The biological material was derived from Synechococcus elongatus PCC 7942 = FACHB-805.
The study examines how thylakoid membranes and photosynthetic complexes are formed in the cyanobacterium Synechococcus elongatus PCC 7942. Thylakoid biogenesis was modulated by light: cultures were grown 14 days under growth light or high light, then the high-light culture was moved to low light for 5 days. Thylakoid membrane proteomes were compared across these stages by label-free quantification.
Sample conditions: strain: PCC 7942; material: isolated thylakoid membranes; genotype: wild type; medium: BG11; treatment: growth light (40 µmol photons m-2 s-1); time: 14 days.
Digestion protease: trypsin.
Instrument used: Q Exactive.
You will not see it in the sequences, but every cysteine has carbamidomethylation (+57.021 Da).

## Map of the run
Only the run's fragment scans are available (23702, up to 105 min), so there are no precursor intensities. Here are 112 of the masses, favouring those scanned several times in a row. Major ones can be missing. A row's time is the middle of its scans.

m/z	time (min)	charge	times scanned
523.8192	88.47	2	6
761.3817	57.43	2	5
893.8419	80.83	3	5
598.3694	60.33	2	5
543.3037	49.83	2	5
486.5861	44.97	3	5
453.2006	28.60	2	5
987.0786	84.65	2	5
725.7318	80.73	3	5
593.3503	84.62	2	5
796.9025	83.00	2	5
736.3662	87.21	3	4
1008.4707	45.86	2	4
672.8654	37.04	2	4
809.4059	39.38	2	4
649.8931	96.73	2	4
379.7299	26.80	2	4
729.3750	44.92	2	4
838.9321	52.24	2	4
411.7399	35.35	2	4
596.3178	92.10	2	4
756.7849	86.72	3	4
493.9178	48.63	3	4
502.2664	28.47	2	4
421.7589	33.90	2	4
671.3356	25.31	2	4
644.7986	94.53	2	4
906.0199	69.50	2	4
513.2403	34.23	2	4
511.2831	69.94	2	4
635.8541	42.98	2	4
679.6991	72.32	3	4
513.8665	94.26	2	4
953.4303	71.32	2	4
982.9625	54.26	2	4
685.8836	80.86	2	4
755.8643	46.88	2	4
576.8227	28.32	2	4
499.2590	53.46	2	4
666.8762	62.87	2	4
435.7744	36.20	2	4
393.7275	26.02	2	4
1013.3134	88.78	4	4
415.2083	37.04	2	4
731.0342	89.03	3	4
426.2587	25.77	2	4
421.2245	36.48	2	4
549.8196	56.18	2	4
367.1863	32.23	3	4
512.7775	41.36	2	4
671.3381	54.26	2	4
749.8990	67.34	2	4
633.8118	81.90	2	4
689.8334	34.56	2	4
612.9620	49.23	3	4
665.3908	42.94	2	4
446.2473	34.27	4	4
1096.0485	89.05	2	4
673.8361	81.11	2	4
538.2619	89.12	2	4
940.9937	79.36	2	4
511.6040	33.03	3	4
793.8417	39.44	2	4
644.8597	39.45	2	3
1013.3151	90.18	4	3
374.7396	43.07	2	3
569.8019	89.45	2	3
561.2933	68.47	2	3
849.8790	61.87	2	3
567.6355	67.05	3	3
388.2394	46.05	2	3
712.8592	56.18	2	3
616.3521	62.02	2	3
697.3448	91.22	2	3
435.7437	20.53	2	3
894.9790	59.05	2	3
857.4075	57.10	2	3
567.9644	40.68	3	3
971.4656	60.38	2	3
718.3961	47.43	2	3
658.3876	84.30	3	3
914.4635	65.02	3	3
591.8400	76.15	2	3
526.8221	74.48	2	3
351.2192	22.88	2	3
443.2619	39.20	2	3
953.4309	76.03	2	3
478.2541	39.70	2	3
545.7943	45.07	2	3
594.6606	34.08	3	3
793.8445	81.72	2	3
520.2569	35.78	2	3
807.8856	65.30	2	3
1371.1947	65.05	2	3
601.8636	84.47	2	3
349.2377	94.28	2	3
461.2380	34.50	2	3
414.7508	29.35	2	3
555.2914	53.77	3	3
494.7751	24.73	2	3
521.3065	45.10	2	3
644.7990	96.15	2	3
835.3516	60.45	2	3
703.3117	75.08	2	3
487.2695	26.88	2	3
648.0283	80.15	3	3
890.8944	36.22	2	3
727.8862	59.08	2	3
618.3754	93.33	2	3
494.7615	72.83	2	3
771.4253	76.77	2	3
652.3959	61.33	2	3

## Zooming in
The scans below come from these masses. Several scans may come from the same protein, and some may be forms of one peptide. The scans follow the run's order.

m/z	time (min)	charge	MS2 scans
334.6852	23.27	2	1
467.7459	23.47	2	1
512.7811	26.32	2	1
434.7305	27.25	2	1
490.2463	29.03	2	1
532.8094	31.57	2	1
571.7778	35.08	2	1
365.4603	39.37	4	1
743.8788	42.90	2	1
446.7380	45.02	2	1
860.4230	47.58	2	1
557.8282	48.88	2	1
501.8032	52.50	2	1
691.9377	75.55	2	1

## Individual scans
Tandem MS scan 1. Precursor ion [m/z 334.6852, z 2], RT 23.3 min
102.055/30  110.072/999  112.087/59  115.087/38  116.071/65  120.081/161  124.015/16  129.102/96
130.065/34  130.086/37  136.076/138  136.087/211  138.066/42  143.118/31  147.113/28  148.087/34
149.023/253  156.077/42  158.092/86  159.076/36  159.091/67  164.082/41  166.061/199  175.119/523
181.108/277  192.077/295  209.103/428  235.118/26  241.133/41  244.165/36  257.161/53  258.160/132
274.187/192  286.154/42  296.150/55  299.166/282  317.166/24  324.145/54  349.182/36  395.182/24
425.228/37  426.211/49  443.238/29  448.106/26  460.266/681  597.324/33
Top candidate: unknown

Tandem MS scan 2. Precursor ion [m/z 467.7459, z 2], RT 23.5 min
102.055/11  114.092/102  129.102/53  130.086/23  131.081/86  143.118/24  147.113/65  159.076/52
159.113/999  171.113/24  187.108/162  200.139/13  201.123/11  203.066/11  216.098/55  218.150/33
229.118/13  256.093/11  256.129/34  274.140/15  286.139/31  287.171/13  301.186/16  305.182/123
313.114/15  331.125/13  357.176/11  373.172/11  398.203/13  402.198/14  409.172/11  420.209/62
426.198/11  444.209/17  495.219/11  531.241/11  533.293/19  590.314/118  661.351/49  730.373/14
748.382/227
Top candidate: SVSAGLDSAK
Confidence: 0.99
Protein: Carboxysome shell protein CcmK2 (ccmK2, Q03511)
Fragment matches:
* 147.113 = y1
* 218.150 = y2
* 305.182 = y3
* 420.209 = y4
* 533.293 = y5
* 590.314 = y6
* 661.351 = y7
* 748.382 = y8
* 187.108 = b2
* 274.140 = b3
* 402.198 = b5
* 129.102 = y1-H2O
* 130.086 = y1-NH3
* 200.139 = y2-H2O
* 201.123 = y2-NH3
* 287.171 = y3-H2O
* 730.373 = y8-H2O
* 256.129 = b3-H2O
* 159.113 = a2
* 131.081 = int. SA-CO
* 143.118 = int. GL-CO
* 159.076 = int. SA
* 171.113 = int. GL
* 203.066 = int. DS
* 216.098 = int. SAG
* 229.118 = int. LD
* 286.139 = int. GLD
* 357.176 = int. AGLD
* 373.172 = int. GLDS

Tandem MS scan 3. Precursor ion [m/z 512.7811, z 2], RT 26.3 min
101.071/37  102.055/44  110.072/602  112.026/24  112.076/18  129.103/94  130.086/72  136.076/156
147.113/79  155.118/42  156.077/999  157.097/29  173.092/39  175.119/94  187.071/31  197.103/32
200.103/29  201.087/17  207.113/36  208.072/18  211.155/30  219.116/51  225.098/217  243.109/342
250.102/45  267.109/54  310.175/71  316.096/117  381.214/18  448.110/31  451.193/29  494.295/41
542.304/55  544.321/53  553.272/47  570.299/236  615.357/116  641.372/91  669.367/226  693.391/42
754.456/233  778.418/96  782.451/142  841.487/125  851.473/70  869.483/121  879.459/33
Top candidate: RVAGGEVLSH
Confidence: 0.75
Protein: Carboxysome shell protein CcmK2 (ccmK2, Q03511), if the peptide is right
Fragment matches:
* 156.077 = y1
* 243.109 = y2
* 570.299 = b6
* 669.367 = b7
* 782.451 = b8
* 869.483 = b9
* 225.098 = y2-H2O
* 553.272 = b6-NH3
* 851.473 = b9-H2O
* 542.304 = a6
* 641.372 = a7
* 754.456 = a8
* 841.487 = a9
* 187.071 = int. GE
* 102.055 = Imm-E
* 110.072 = Imm-H

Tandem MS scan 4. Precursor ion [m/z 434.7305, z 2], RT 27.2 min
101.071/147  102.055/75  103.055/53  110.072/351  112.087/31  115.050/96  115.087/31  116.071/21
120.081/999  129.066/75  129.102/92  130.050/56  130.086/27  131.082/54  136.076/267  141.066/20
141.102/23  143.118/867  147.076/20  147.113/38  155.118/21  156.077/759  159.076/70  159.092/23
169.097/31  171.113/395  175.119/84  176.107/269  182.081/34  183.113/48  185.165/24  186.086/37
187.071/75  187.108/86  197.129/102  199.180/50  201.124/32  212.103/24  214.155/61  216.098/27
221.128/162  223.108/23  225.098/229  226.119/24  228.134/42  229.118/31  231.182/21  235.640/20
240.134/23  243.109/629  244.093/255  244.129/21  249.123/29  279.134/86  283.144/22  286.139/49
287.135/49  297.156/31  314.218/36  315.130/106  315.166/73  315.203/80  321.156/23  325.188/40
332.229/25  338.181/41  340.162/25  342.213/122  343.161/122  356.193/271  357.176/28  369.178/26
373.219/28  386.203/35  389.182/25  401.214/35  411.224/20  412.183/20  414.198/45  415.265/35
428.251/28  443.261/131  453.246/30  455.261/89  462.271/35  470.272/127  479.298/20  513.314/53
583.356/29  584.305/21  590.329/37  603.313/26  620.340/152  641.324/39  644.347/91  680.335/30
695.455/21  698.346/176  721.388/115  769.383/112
Top candidate: VAGGEVLSH
Confidence: 0.99
Protein: Carboxysome shell protein CcmK2 (ccmK2, Q03511)
Fragment matches:
* 156.077 = y1
* 243.109 = y2
* 356.193 = y3
* 455.261 = y4
* 584.305 = y5
* 641.324 = y6
* 698.346 = y7
* 769.383 = y8
* 171.113 = b2
* 228.134 = b3
* 414.198 = b5
* 225.098 = y2-H2O
* 338.181 = y3-H2O
* 680.335 = y7-H2O
* 143.118 = a2
* 386.203 = a5
* 101.071 = int. AG-CO
* 115.050 = int. GG
* 129.066 = int. AG
* 159.076 = int. GE-CO
* 183.113 = int. LS-H2O
* 186.086 = int. AGG
* 187.071 = int. GE
* 201.124 = int. LS
* 229.118 = int. EV
* 244.093 = int. GGE
* 286.139 = int. GEV
* 315.130 = int. AGGE
* 343.161 = int. GGEV
* 102.055 = Imm-E
* 110.072 = Imm-H

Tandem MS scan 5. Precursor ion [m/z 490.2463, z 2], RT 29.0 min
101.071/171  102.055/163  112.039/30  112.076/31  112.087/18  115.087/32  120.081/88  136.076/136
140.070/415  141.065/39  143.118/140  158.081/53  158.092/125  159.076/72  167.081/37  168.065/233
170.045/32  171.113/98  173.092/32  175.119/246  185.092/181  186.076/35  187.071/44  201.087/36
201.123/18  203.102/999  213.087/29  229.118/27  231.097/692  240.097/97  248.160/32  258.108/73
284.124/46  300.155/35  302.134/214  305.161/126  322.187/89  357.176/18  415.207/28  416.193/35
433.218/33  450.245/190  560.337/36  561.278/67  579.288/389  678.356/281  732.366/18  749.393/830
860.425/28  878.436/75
Top candidate: TEAVEQFR
Confidence: 0.99
Protein: Carboxysome shell protein CcmK2 (ccmK2, Q03511)
Fragment matches:
* 175.119 = y1
* 322.187 = y2
* 450.245 = y3
* 579.288 = y4
* 678.356 = y5
* 749.393 = y6
* 878.436 = y7
* 231.097 = b2
* 302.134 = b3
* 158.092 = y1-NH3
* 305.161 = y2-NH3
* 433.218 = y3-NH3
* 561.278 = y4-H2O
* 732.366 = y6-NH3
* 860.425 = y7-H2O
* 213.087 = b2-H2O
* 284.124 = b3-H2O
* 203.102 = a2
* 143.118 = int. AV-CO
* 171.113 = int. AV
* 173.092 = int. EA-CO
* 201.087 = int. EA
* 201.123 = int. VE-CO
* 229.118 = int. VE
* 240.097 = int. EQ-H2O
* 258.108 = int. EQ
* 300.155 = int. EAV
* 357.176 = int. VEQ
* 101.071 = Imm-Q
* 102.055 = Imm-E
* 112.087 = Imm-R-NH3
* 120.081 = Imm-F

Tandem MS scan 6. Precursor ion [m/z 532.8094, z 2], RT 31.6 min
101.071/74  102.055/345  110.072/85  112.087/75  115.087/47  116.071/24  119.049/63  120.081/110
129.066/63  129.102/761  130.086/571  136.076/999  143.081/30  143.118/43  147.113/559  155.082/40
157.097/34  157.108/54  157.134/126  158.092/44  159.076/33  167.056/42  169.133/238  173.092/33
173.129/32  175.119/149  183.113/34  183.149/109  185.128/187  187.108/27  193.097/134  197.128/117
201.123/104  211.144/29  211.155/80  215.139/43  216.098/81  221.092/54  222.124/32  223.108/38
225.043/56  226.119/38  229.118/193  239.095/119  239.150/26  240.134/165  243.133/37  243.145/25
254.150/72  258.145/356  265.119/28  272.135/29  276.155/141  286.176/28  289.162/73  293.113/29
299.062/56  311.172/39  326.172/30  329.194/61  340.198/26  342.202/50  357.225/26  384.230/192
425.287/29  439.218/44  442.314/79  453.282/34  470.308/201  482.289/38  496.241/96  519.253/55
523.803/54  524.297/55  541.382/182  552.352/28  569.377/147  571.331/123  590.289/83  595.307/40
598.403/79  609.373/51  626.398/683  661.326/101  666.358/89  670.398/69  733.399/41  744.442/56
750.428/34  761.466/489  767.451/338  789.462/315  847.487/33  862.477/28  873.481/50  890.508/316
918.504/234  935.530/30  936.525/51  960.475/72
Top candidate: RVTLVGYEK
Confidence: 0.99
Protein: Carboxysome shell protein CcmK2 (ccmK2, Q03511)
Fragment matches:
* 147.113 = y1
* 276.155 = y2
* 439.218 = y3
* 496.241 = y4
* 595.307 = y5
* 357.225 = b3
* 470.308 = b4
* 569.377 = b5
* 626.398 = b6
* 789.462 = b7
* 918.504 = b8
* 129.102 = y1-H2O
* 130.086 = y1-NH3
* 258.145 = y2-H2O
* 239.150 = b2-NH3
* 340.198 = b3-NH3
* 453.282 = b4-NH3
* 552.352 = b5-NH3
* 609.373 = b6-NH3
* 442.314 = a4
* 541.382 = a5
* 598.403 = a6
* 761.466 = a7
* 890.508 = a8
* 523.803 = p-H2O^2
* 524.297 = p-NH3^2
* 157.097 = int. VG
* 173.129 = int. VT-CO
* 183.113 = int. VT-H2O
* 193.097 = int. GY-CO
* 197.128 = int. TL-H2O
* 201.123 = int. VT
* 215.139 = int. TL
* 221.092 = int. GY
* 265.119 = int. YE-CO
* 293.113 = int. YE
* 102.055 = Imm-E
* 112.087 = Imm-R-NH3
* 136.076 = Imm-Y

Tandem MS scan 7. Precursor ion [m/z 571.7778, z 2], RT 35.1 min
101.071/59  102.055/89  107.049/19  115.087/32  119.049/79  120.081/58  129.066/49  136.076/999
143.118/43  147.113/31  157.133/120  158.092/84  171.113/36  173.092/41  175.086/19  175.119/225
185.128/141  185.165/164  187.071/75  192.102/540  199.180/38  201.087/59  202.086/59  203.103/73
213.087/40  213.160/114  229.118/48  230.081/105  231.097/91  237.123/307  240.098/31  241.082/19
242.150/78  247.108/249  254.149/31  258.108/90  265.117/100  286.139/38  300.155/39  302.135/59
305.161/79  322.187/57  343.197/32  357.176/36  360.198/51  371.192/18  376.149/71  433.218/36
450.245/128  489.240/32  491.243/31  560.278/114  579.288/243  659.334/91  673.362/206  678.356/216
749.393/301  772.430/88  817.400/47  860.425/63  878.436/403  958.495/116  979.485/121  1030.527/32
Relative to scan 5, the neutral mass is about 163.06 Da heavier. The peaks in common include scan 5's y1, y2, y3, y4, y5, y6 and y7.
Top candidate: YTEAVEQFR
Confidence: 0.99
Protein: Carboxysome shell protein CcmK2 (ccmK2, Q03511)
Fragment matches:
* 175.119 = y1
* 322.187 = y2
* 450.245 = y3
* 579.288 = y4
* 678.356 = y5
* 749.393 = y6
* 878.436 = y7
* 979.485 = y8
* 265.117 = b2
* 158.092 = y1-NH3
* 305.161 = y2-NH3
* 433.218 = y3-NH3
* 860.425 = y7-H2O
* 247.108 = b2-H2O
* 376.149 = b3-H2O
* 237.123 = a2
* 143.118 = int. AV-CO
* 171.113 = int. AV
* 173.092 = int. EA-CO
* 201.087 = int. EA
* 203.103 = int. TE-CO
* 213.087 = int. TE-H2O
* 229.118 = int. VE
* 231.097 = int. TE
* 240.098 = int. EQ-H2O
* 258.108 = int. EQ
* 300.155 = int. EAV
* 302.135 = int. TEA
* 357.176 = int. VEQ
* 101.071 = Imm-Q
* 102.055 = Imm-E
* 120.081 = Imm-F
* 136.076 = Imm-Y

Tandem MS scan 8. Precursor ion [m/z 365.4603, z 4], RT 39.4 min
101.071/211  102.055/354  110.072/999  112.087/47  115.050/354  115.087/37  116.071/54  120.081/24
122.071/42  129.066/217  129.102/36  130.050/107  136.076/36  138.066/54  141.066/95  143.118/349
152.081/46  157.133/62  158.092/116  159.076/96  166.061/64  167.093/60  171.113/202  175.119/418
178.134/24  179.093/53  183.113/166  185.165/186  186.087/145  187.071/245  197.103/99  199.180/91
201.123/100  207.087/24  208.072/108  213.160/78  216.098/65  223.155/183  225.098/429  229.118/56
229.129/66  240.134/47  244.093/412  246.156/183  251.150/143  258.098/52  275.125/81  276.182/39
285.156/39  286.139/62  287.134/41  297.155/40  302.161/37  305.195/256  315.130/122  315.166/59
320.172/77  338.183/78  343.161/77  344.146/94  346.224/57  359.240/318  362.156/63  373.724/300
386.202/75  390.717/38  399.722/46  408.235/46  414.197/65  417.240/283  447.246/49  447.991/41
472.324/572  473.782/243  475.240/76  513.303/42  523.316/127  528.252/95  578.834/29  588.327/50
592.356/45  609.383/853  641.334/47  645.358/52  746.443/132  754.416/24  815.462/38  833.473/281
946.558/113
Relative to scan 4, this peptide measures about 590.37 Da heavier. Shared peaks include that scan's b2 and b5. Shifted by that mass: scan 4's y1 to 746.443 (y6 here), y2 to 833.473 (y7 here), y3 to 946.558 (y8 here).
Top candidate: VAGGEVLSHHIIAR
Confidence: 0.99
Protein: Carboxysome shell protein CcmK2 (ccmK2, Q03511)
Fragment matches:
* 175.119 = y1
* 246.156 = y2
* 359.240 = y3
* 472.324 = y4
* 609.383 = y5
* 305.195 = y5^2
* 746.443 = y6
* 373.724 = y6^2
* 833.473 = y7
* 417.240 = y7^2
* 946.558 = y8
* 473.782 = y8^2
* 523.316 = y9^2
* 171.113 = b2
* 285.156 = b4
* 414.197 = b5
* 158.092 = y1-NH3
* 229.129 = y2-NH3
* 592.356 = y5-NH3
* 815.462 = y7-H2O
* 408.235 = y7-H2O^2
* 578.834 = y10-H2O^2
* 143.118 = a2
* 386.202 = a5
* 101.071 = int. AG-CO
* 115.050 = int. GG
* 129.066 = int. AG
* 159.076 = int. GE-CO
* 183.113 = int. LS-H2O
* 185.165 = int. VL-CO
* 186.087 = int. AGG
* 187.071 = int. GE
* 197.103 = int. SH-CO
* 201.123 = int. LS
* 207.087 = int. SH-H2O
* 213.160 = int. VL
* 223.155 = int. HI-CO
* 225.098 = int. SH
* 229.118 = int. EV
* 244.093 = int. GGE
* 251.150 = int. HI
* 275.125 = int. HH
* 286.139 = int. GEV
* 315.130 = int. AGGE
* 320.172 = int. LSH-H2O
* 338.183 = int. LSH
* 343.161 = int. GGEV
* 344.146 = int. SHH-H2O
* 362.156 = int. SHH
* 475.240 = int. LSHH
* 102.055 = Imm-E
* 110.072 = Imm-H
* 112.087 = Imm-R-NH3

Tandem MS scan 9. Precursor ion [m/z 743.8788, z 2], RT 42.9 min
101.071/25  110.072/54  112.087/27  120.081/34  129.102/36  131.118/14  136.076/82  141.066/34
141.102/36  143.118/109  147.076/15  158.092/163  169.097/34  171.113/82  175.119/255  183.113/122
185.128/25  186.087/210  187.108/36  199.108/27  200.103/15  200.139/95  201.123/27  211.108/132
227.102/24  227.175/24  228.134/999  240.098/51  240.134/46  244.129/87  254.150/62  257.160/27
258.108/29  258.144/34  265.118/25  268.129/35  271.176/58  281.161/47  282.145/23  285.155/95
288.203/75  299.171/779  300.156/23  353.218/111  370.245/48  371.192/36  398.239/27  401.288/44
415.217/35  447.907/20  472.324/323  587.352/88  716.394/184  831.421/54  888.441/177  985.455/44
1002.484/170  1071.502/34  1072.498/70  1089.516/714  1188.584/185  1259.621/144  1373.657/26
Top candidate: INAVSNGDEDALLR
Confidence: 0.99
Protein: Uncharacterized protein (Synpcc7942_1776, Q31MB3)
Fragment matches:
* 175.119 = y1
* 288.203 = y2
* 401.288 = y3
* 472.324 = y4
* 587.352 = y5
* 716.394 = y6
* 831.421 = y7
* 888.441 = y8
* 1002.484 = y9
* 1089.516 = y10
* 1188.584 = y11
* 1259.621 = y12
* 1373.657 = y13
* 228.134 = b2
* 299.171 = b3
* 398.239 = b4
* 158.092 = y1-NH3
* 985.455 = y9-NH3
* 1071.502 = y10-H2O
* 1072.498 = y10-NH3
* 211.108 = b2-NH3
* 281.161 = b3-H2O
* 282.145 = b3-NH3
* 200.139 = a2
* 271.176 = a3
* 370.245 = a4
* 143.118 = int. AV-CO
* 169.097 = int. VS-H2O
* 171.113 = int. AV
* 185.128 = int. AL
* 186.087 = int. NA
* 187.108 = int. VS
* 227.175 = int. LL
* 240.134 = int. AVS-H2O
* 258.144 = int. AVS
* 285.155 = int. NAV
* 300.156 = int. DAL
* 112.087 = Imm-R-NH3

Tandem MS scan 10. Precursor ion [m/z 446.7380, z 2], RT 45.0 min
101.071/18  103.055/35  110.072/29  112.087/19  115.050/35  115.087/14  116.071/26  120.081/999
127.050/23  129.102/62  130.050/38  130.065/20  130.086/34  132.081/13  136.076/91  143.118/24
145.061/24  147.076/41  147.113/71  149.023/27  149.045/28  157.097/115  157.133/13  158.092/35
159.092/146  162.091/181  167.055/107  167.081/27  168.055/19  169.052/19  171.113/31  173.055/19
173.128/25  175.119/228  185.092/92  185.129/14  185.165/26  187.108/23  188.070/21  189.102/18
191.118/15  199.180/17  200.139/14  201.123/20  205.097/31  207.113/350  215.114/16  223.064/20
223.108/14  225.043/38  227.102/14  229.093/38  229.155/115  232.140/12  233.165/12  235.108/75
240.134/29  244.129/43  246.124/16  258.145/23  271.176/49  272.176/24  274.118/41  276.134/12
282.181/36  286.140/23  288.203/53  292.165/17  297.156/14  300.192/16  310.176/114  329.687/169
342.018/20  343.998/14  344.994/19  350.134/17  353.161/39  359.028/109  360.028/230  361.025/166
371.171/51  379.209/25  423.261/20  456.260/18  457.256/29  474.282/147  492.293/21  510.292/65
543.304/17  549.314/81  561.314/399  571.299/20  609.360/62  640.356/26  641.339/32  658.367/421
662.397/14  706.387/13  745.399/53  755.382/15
Top candidate: FSPSWIR
Confidence: 0.99
Protein: Uncharacterized protein (Synpcc7942_1776, Q31MB3)
Fragment matches:
* 175.119 = y1
* 288.203 = y2
* 474.282 = y3
* 561.314 = y4
* 658.367 = y5
* 329.687 = y5^2
* 745.399 = y6
* 235.108 = b2
* 158.092 = y1-NH3
* 271.176 = y2-NH3
* 457.256 = y3-NH3
* 543.304 = y4-H2O
* 640.356 = y5-H2O
* 641.339 = y5-NH3
* 207.113 = a2
* 157.097 = int. SP-CO
* 167.081 = int. SP-H2O
* 185.092 = int. SP
* 246.124 = int. SW-CO
* 274.118 = int. SW
* 353.161 = int. PSW-H2O
* 371.171 = int. PSW
* 112.087 = Imm-R-NH3
* 120.081 = Imm-F
* 159.092 = Imm-W

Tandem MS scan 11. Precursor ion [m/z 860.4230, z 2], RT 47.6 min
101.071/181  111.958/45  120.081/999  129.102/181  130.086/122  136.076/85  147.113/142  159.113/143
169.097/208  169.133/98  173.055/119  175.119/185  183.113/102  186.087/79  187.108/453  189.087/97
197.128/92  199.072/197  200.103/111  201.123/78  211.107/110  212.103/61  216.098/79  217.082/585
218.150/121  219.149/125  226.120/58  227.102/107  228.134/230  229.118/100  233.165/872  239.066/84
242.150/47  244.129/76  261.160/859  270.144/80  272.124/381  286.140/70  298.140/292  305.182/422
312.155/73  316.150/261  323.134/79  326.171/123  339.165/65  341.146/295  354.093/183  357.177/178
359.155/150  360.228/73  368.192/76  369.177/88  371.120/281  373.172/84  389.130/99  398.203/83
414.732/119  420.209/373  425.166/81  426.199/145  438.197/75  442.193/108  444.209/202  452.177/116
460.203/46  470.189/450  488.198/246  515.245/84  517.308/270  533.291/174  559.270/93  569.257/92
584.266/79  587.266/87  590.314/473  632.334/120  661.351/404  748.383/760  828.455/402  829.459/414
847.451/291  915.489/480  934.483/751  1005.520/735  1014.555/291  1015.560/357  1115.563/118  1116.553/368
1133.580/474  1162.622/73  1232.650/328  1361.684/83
Relative to scan 2, this peptide measures about 785.35 Da heavier. The peaks in common include scan 2's y1, y2, y3, y4, y5, y6, y7 and y8.
Top candidate: GDVSEVQASVSAGLDSAK
Confidence: 0.99
Protein: Carboxysome shell protein CcmK2 (ccmK2, Q03511)
Fragment matches:
* 147.113 = y1
* 218.150 = y2
* 305.182 = y3
* 420.209 = y4
* 533.291 = y5
* 590.314 = y6
* 661.351 = y7
* 748.383 = y8
* 847.451 = y9
* 934.483 = y10
* 1005.520 = y11
* 1133.580 = y12
* 1232.650 = y13
* 1361.684 = y14
* 173.055 = b2
* 272.124 = b3
* 359.155 = b4
* 488.198 = b5
* 587.266 = b6
* 129.102 = y1-H2O
* 130.086 = y1-NH3
* 201.123 = y2-NH3
* 1115.563 = y12-H2O
* 1116.553 = y12-NH3
* 341.146 = b4-H2O
* 470.189 = b5-H2O
* 569.257 = b6-H2O
* 244.129 = a3
* 460.203 = a5
* 559.270 = a6
* 216.098 = int. SAG
* 242.150 = int. AGL
* 286.140 = int. GLD
* 298.140 = int. VSE-H2O
* 316.150 = int. VSE
* 339.165 = int. EVQ-H2O
* 357.177 = int. EVQ
* 373.172 = int. GLDS
* 444.209 = int. SEVQ
* 101.071 = Imm-Q

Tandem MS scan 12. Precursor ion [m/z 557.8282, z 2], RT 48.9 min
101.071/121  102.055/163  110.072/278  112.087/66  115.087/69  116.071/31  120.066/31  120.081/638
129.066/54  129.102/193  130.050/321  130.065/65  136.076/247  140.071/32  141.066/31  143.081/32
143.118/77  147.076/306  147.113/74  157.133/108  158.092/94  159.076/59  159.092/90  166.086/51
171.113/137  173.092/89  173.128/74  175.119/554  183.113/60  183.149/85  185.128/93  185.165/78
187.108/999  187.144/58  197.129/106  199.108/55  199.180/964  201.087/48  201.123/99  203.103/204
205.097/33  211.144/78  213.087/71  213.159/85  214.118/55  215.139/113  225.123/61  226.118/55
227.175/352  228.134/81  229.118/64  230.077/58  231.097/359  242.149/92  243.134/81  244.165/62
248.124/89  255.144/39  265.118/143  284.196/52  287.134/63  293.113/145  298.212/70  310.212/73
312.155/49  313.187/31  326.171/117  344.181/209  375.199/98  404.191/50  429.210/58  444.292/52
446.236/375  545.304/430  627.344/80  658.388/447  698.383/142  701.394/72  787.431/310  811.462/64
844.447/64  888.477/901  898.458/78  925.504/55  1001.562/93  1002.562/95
Top candidate: LLTELVAAER
Confidence: 0.99
Protein: Uncharacterized protein (Synpcc7942_1776, Q31MB3)
Fragment matches:
* 175.119 = y1
* 375.199 = y3
* 446.236 = y4
* 545.304 = y5
* 658.388 = y6
* 787.431 = y7
* 888.477 = y8
* 1001.562 = y9
* 227.175 = b2
* 158.092 = y1-NH3
* 287.134 = y2-NH3
* 429.210 = y4-NH3
* 310.212 = b3-H2O
* 199.180 = a2
* 242.149 = int. VAA
* 284.196 = int. LVA
* 326.171 = int. LTE-H2O
* 344.181 = int. LTE
* 102.055 = Imm-E
* 112.087 = Imm-R-NH3
* 1002.562 = y9+i

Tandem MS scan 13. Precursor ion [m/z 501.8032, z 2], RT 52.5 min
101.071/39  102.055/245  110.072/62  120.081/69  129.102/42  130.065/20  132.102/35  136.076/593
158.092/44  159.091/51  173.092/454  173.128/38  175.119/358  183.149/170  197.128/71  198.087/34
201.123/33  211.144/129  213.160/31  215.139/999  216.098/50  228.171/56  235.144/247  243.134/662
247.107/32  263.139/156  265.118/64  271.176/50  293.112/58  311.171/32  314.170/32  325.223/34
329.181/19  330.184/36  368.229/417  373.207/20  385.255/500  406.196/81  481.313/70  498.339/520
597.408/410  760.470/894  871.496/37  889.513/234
Top candidate: LEYVLPIR
Confidence: 0.99
Protein: Carboxysome shell protein CcmK2 (ccmK2, Q03511)
Fragment matches:
* 175.119 = y1
* 385.255 = y3
* 498.339 = y4
* 597.408 = y5
* 760.470 = y6
* 889.513 = y7
* 243.134 = b2
* 406.196 = b3
* 158.092 = y1-NH3
* 271.176 = y2-NH3
* 368.229 = y3-NH3
* 481.313 = y4-NH3
* 871.496 = y7-H2O
* 215.139 = a2
* 183.149 = int. LP-CO
* 211.144 = int. LP
* 213.160 = int. VL
* 235.144 = int. YV-CO
* 263.139 = int. YV
* 265.118 = int. EY-CO
* 293.112 = int. EY
* 102.055 = Imm-E
* 136.076 = Imm-Y

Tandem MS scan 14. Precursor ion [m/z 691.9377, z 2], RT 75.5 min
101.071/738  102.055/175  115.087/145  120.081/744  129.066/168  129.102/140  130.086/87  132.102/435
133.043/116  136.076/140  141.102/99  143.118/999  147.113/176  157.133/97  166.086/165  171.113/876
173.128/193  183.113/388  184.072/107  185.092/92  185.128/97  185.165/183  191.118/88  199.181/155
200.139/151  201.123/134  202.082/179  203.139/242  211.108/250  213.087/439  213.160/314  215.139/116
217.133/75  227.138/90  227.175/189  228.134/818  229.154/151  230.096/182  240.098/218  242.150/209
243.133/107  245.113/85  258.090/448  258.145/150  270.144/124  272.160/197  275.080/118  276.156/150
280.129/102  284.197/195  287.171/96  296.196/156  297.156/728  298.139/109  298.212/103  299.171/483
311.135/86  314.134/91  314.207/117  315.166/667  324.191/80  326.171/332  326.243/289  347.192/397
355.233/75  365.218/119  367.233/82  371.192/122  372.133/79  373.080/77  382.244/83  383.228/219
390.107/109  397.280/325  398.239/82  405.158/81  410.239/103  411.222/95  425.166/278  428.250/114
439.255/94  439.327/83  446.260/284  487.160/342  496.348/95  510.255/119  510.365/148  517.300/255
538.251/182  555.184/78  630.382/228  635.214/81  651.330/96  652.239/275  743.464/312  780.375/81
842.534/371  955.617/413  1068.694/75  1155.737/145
Top candidate: LNSILVLLAVAEK
Confidence: 0.99
Protein: Uncharacterized protein (Synpcc7942_1776, Q31MB3)
Fragment matches:
* 147.113 = y1
* 276.156 = y2
* 347.192 = y3
* 446.260 = y4
* 517.300 = y5
* 630.382 = y6
* 743.464 = y7
* 842.534 = y8
* 955.617 = y9
* 1068.694 = y10
* 1155.737 = y11
* 228.134 = b2
* 315.166 = b3
* 428.250 = b4
* 129.102 = y1-H2O
* 130.086 = y1-NH3
* 258.145 = y2-H2O
* 211.108 = b2-NH3
* 297.156 = b3-H2O
* 298.139 = b3-NH3
* 410.239 = b4-H2O
* 411.222 = b4-NH3
* 200.139 = a2
* 287.171 = a3
* 242.150 = int. AVA
* 284.197 = int. LAV
* 296.196 = int. SIL-H2O
* 298.212 = int. LLA
* 314.207 = int. SIL
* 326.243 = int. ILV
* 355.233 = int. LAVA
* 371.192 = int. AVAE
* 397.280 = int. VLLA
* 439.327 = int. ILVL
* 102.055 = Imm-E

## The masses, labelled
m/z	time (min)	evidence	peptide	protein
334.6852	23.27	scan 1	no label	-
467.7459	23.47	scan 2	SVSAGLDSAK	ccmK2
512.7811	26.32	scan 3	RVAGGEVLSH (uncertain)	ccmK2, if the peptide is right
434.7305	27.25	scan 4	VAGGEVLSH	ccmK2
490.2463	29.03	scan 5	TEAVEQFR	ccmK2
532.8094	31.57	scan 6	RVTLVGYEK	ccmK2
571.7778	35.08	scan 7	YTEAVEQFR	ccmK2
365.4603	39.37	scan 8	VAGGEVLSHHIIAR	ccmK2
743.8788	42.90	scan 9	INAVSNGDEDALLR	Uncharacterized protein (Q31MB3)
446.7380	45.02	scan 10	FSPSWIR	Uncharacterized protein (Q31MB3)
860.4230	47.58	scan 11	GDVSEVQASVSAGLDSAK	ccmK2
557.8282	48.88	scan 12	LLTELVAAER	Uncharacterized protein (Q31MB3)
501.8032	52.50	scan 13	LEYVLPIR	ccmK2
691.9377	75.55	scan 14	LNSILVLLAVAEK	Uncharacterized protein (Q31MB3)

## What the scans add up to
- Scans 2, 4, 5, 6, 7, 8, 11 and 13: 8 peptides of Carboxysome shell protein CcmK2 (ccmK2, Q03511). These scans cover residues 28-36, 48-65, 67-80 and 85-101 of its 102 residues. Scan 3 may belong here too.
- Scans 9, 10, 12 and 14: 4 peptides of Uncharacterized protein (Synpcc7942_1776, Q31MB3). These scans cover residues 7-13, 25-38, 47-56 and 71-83 of its 85 residues.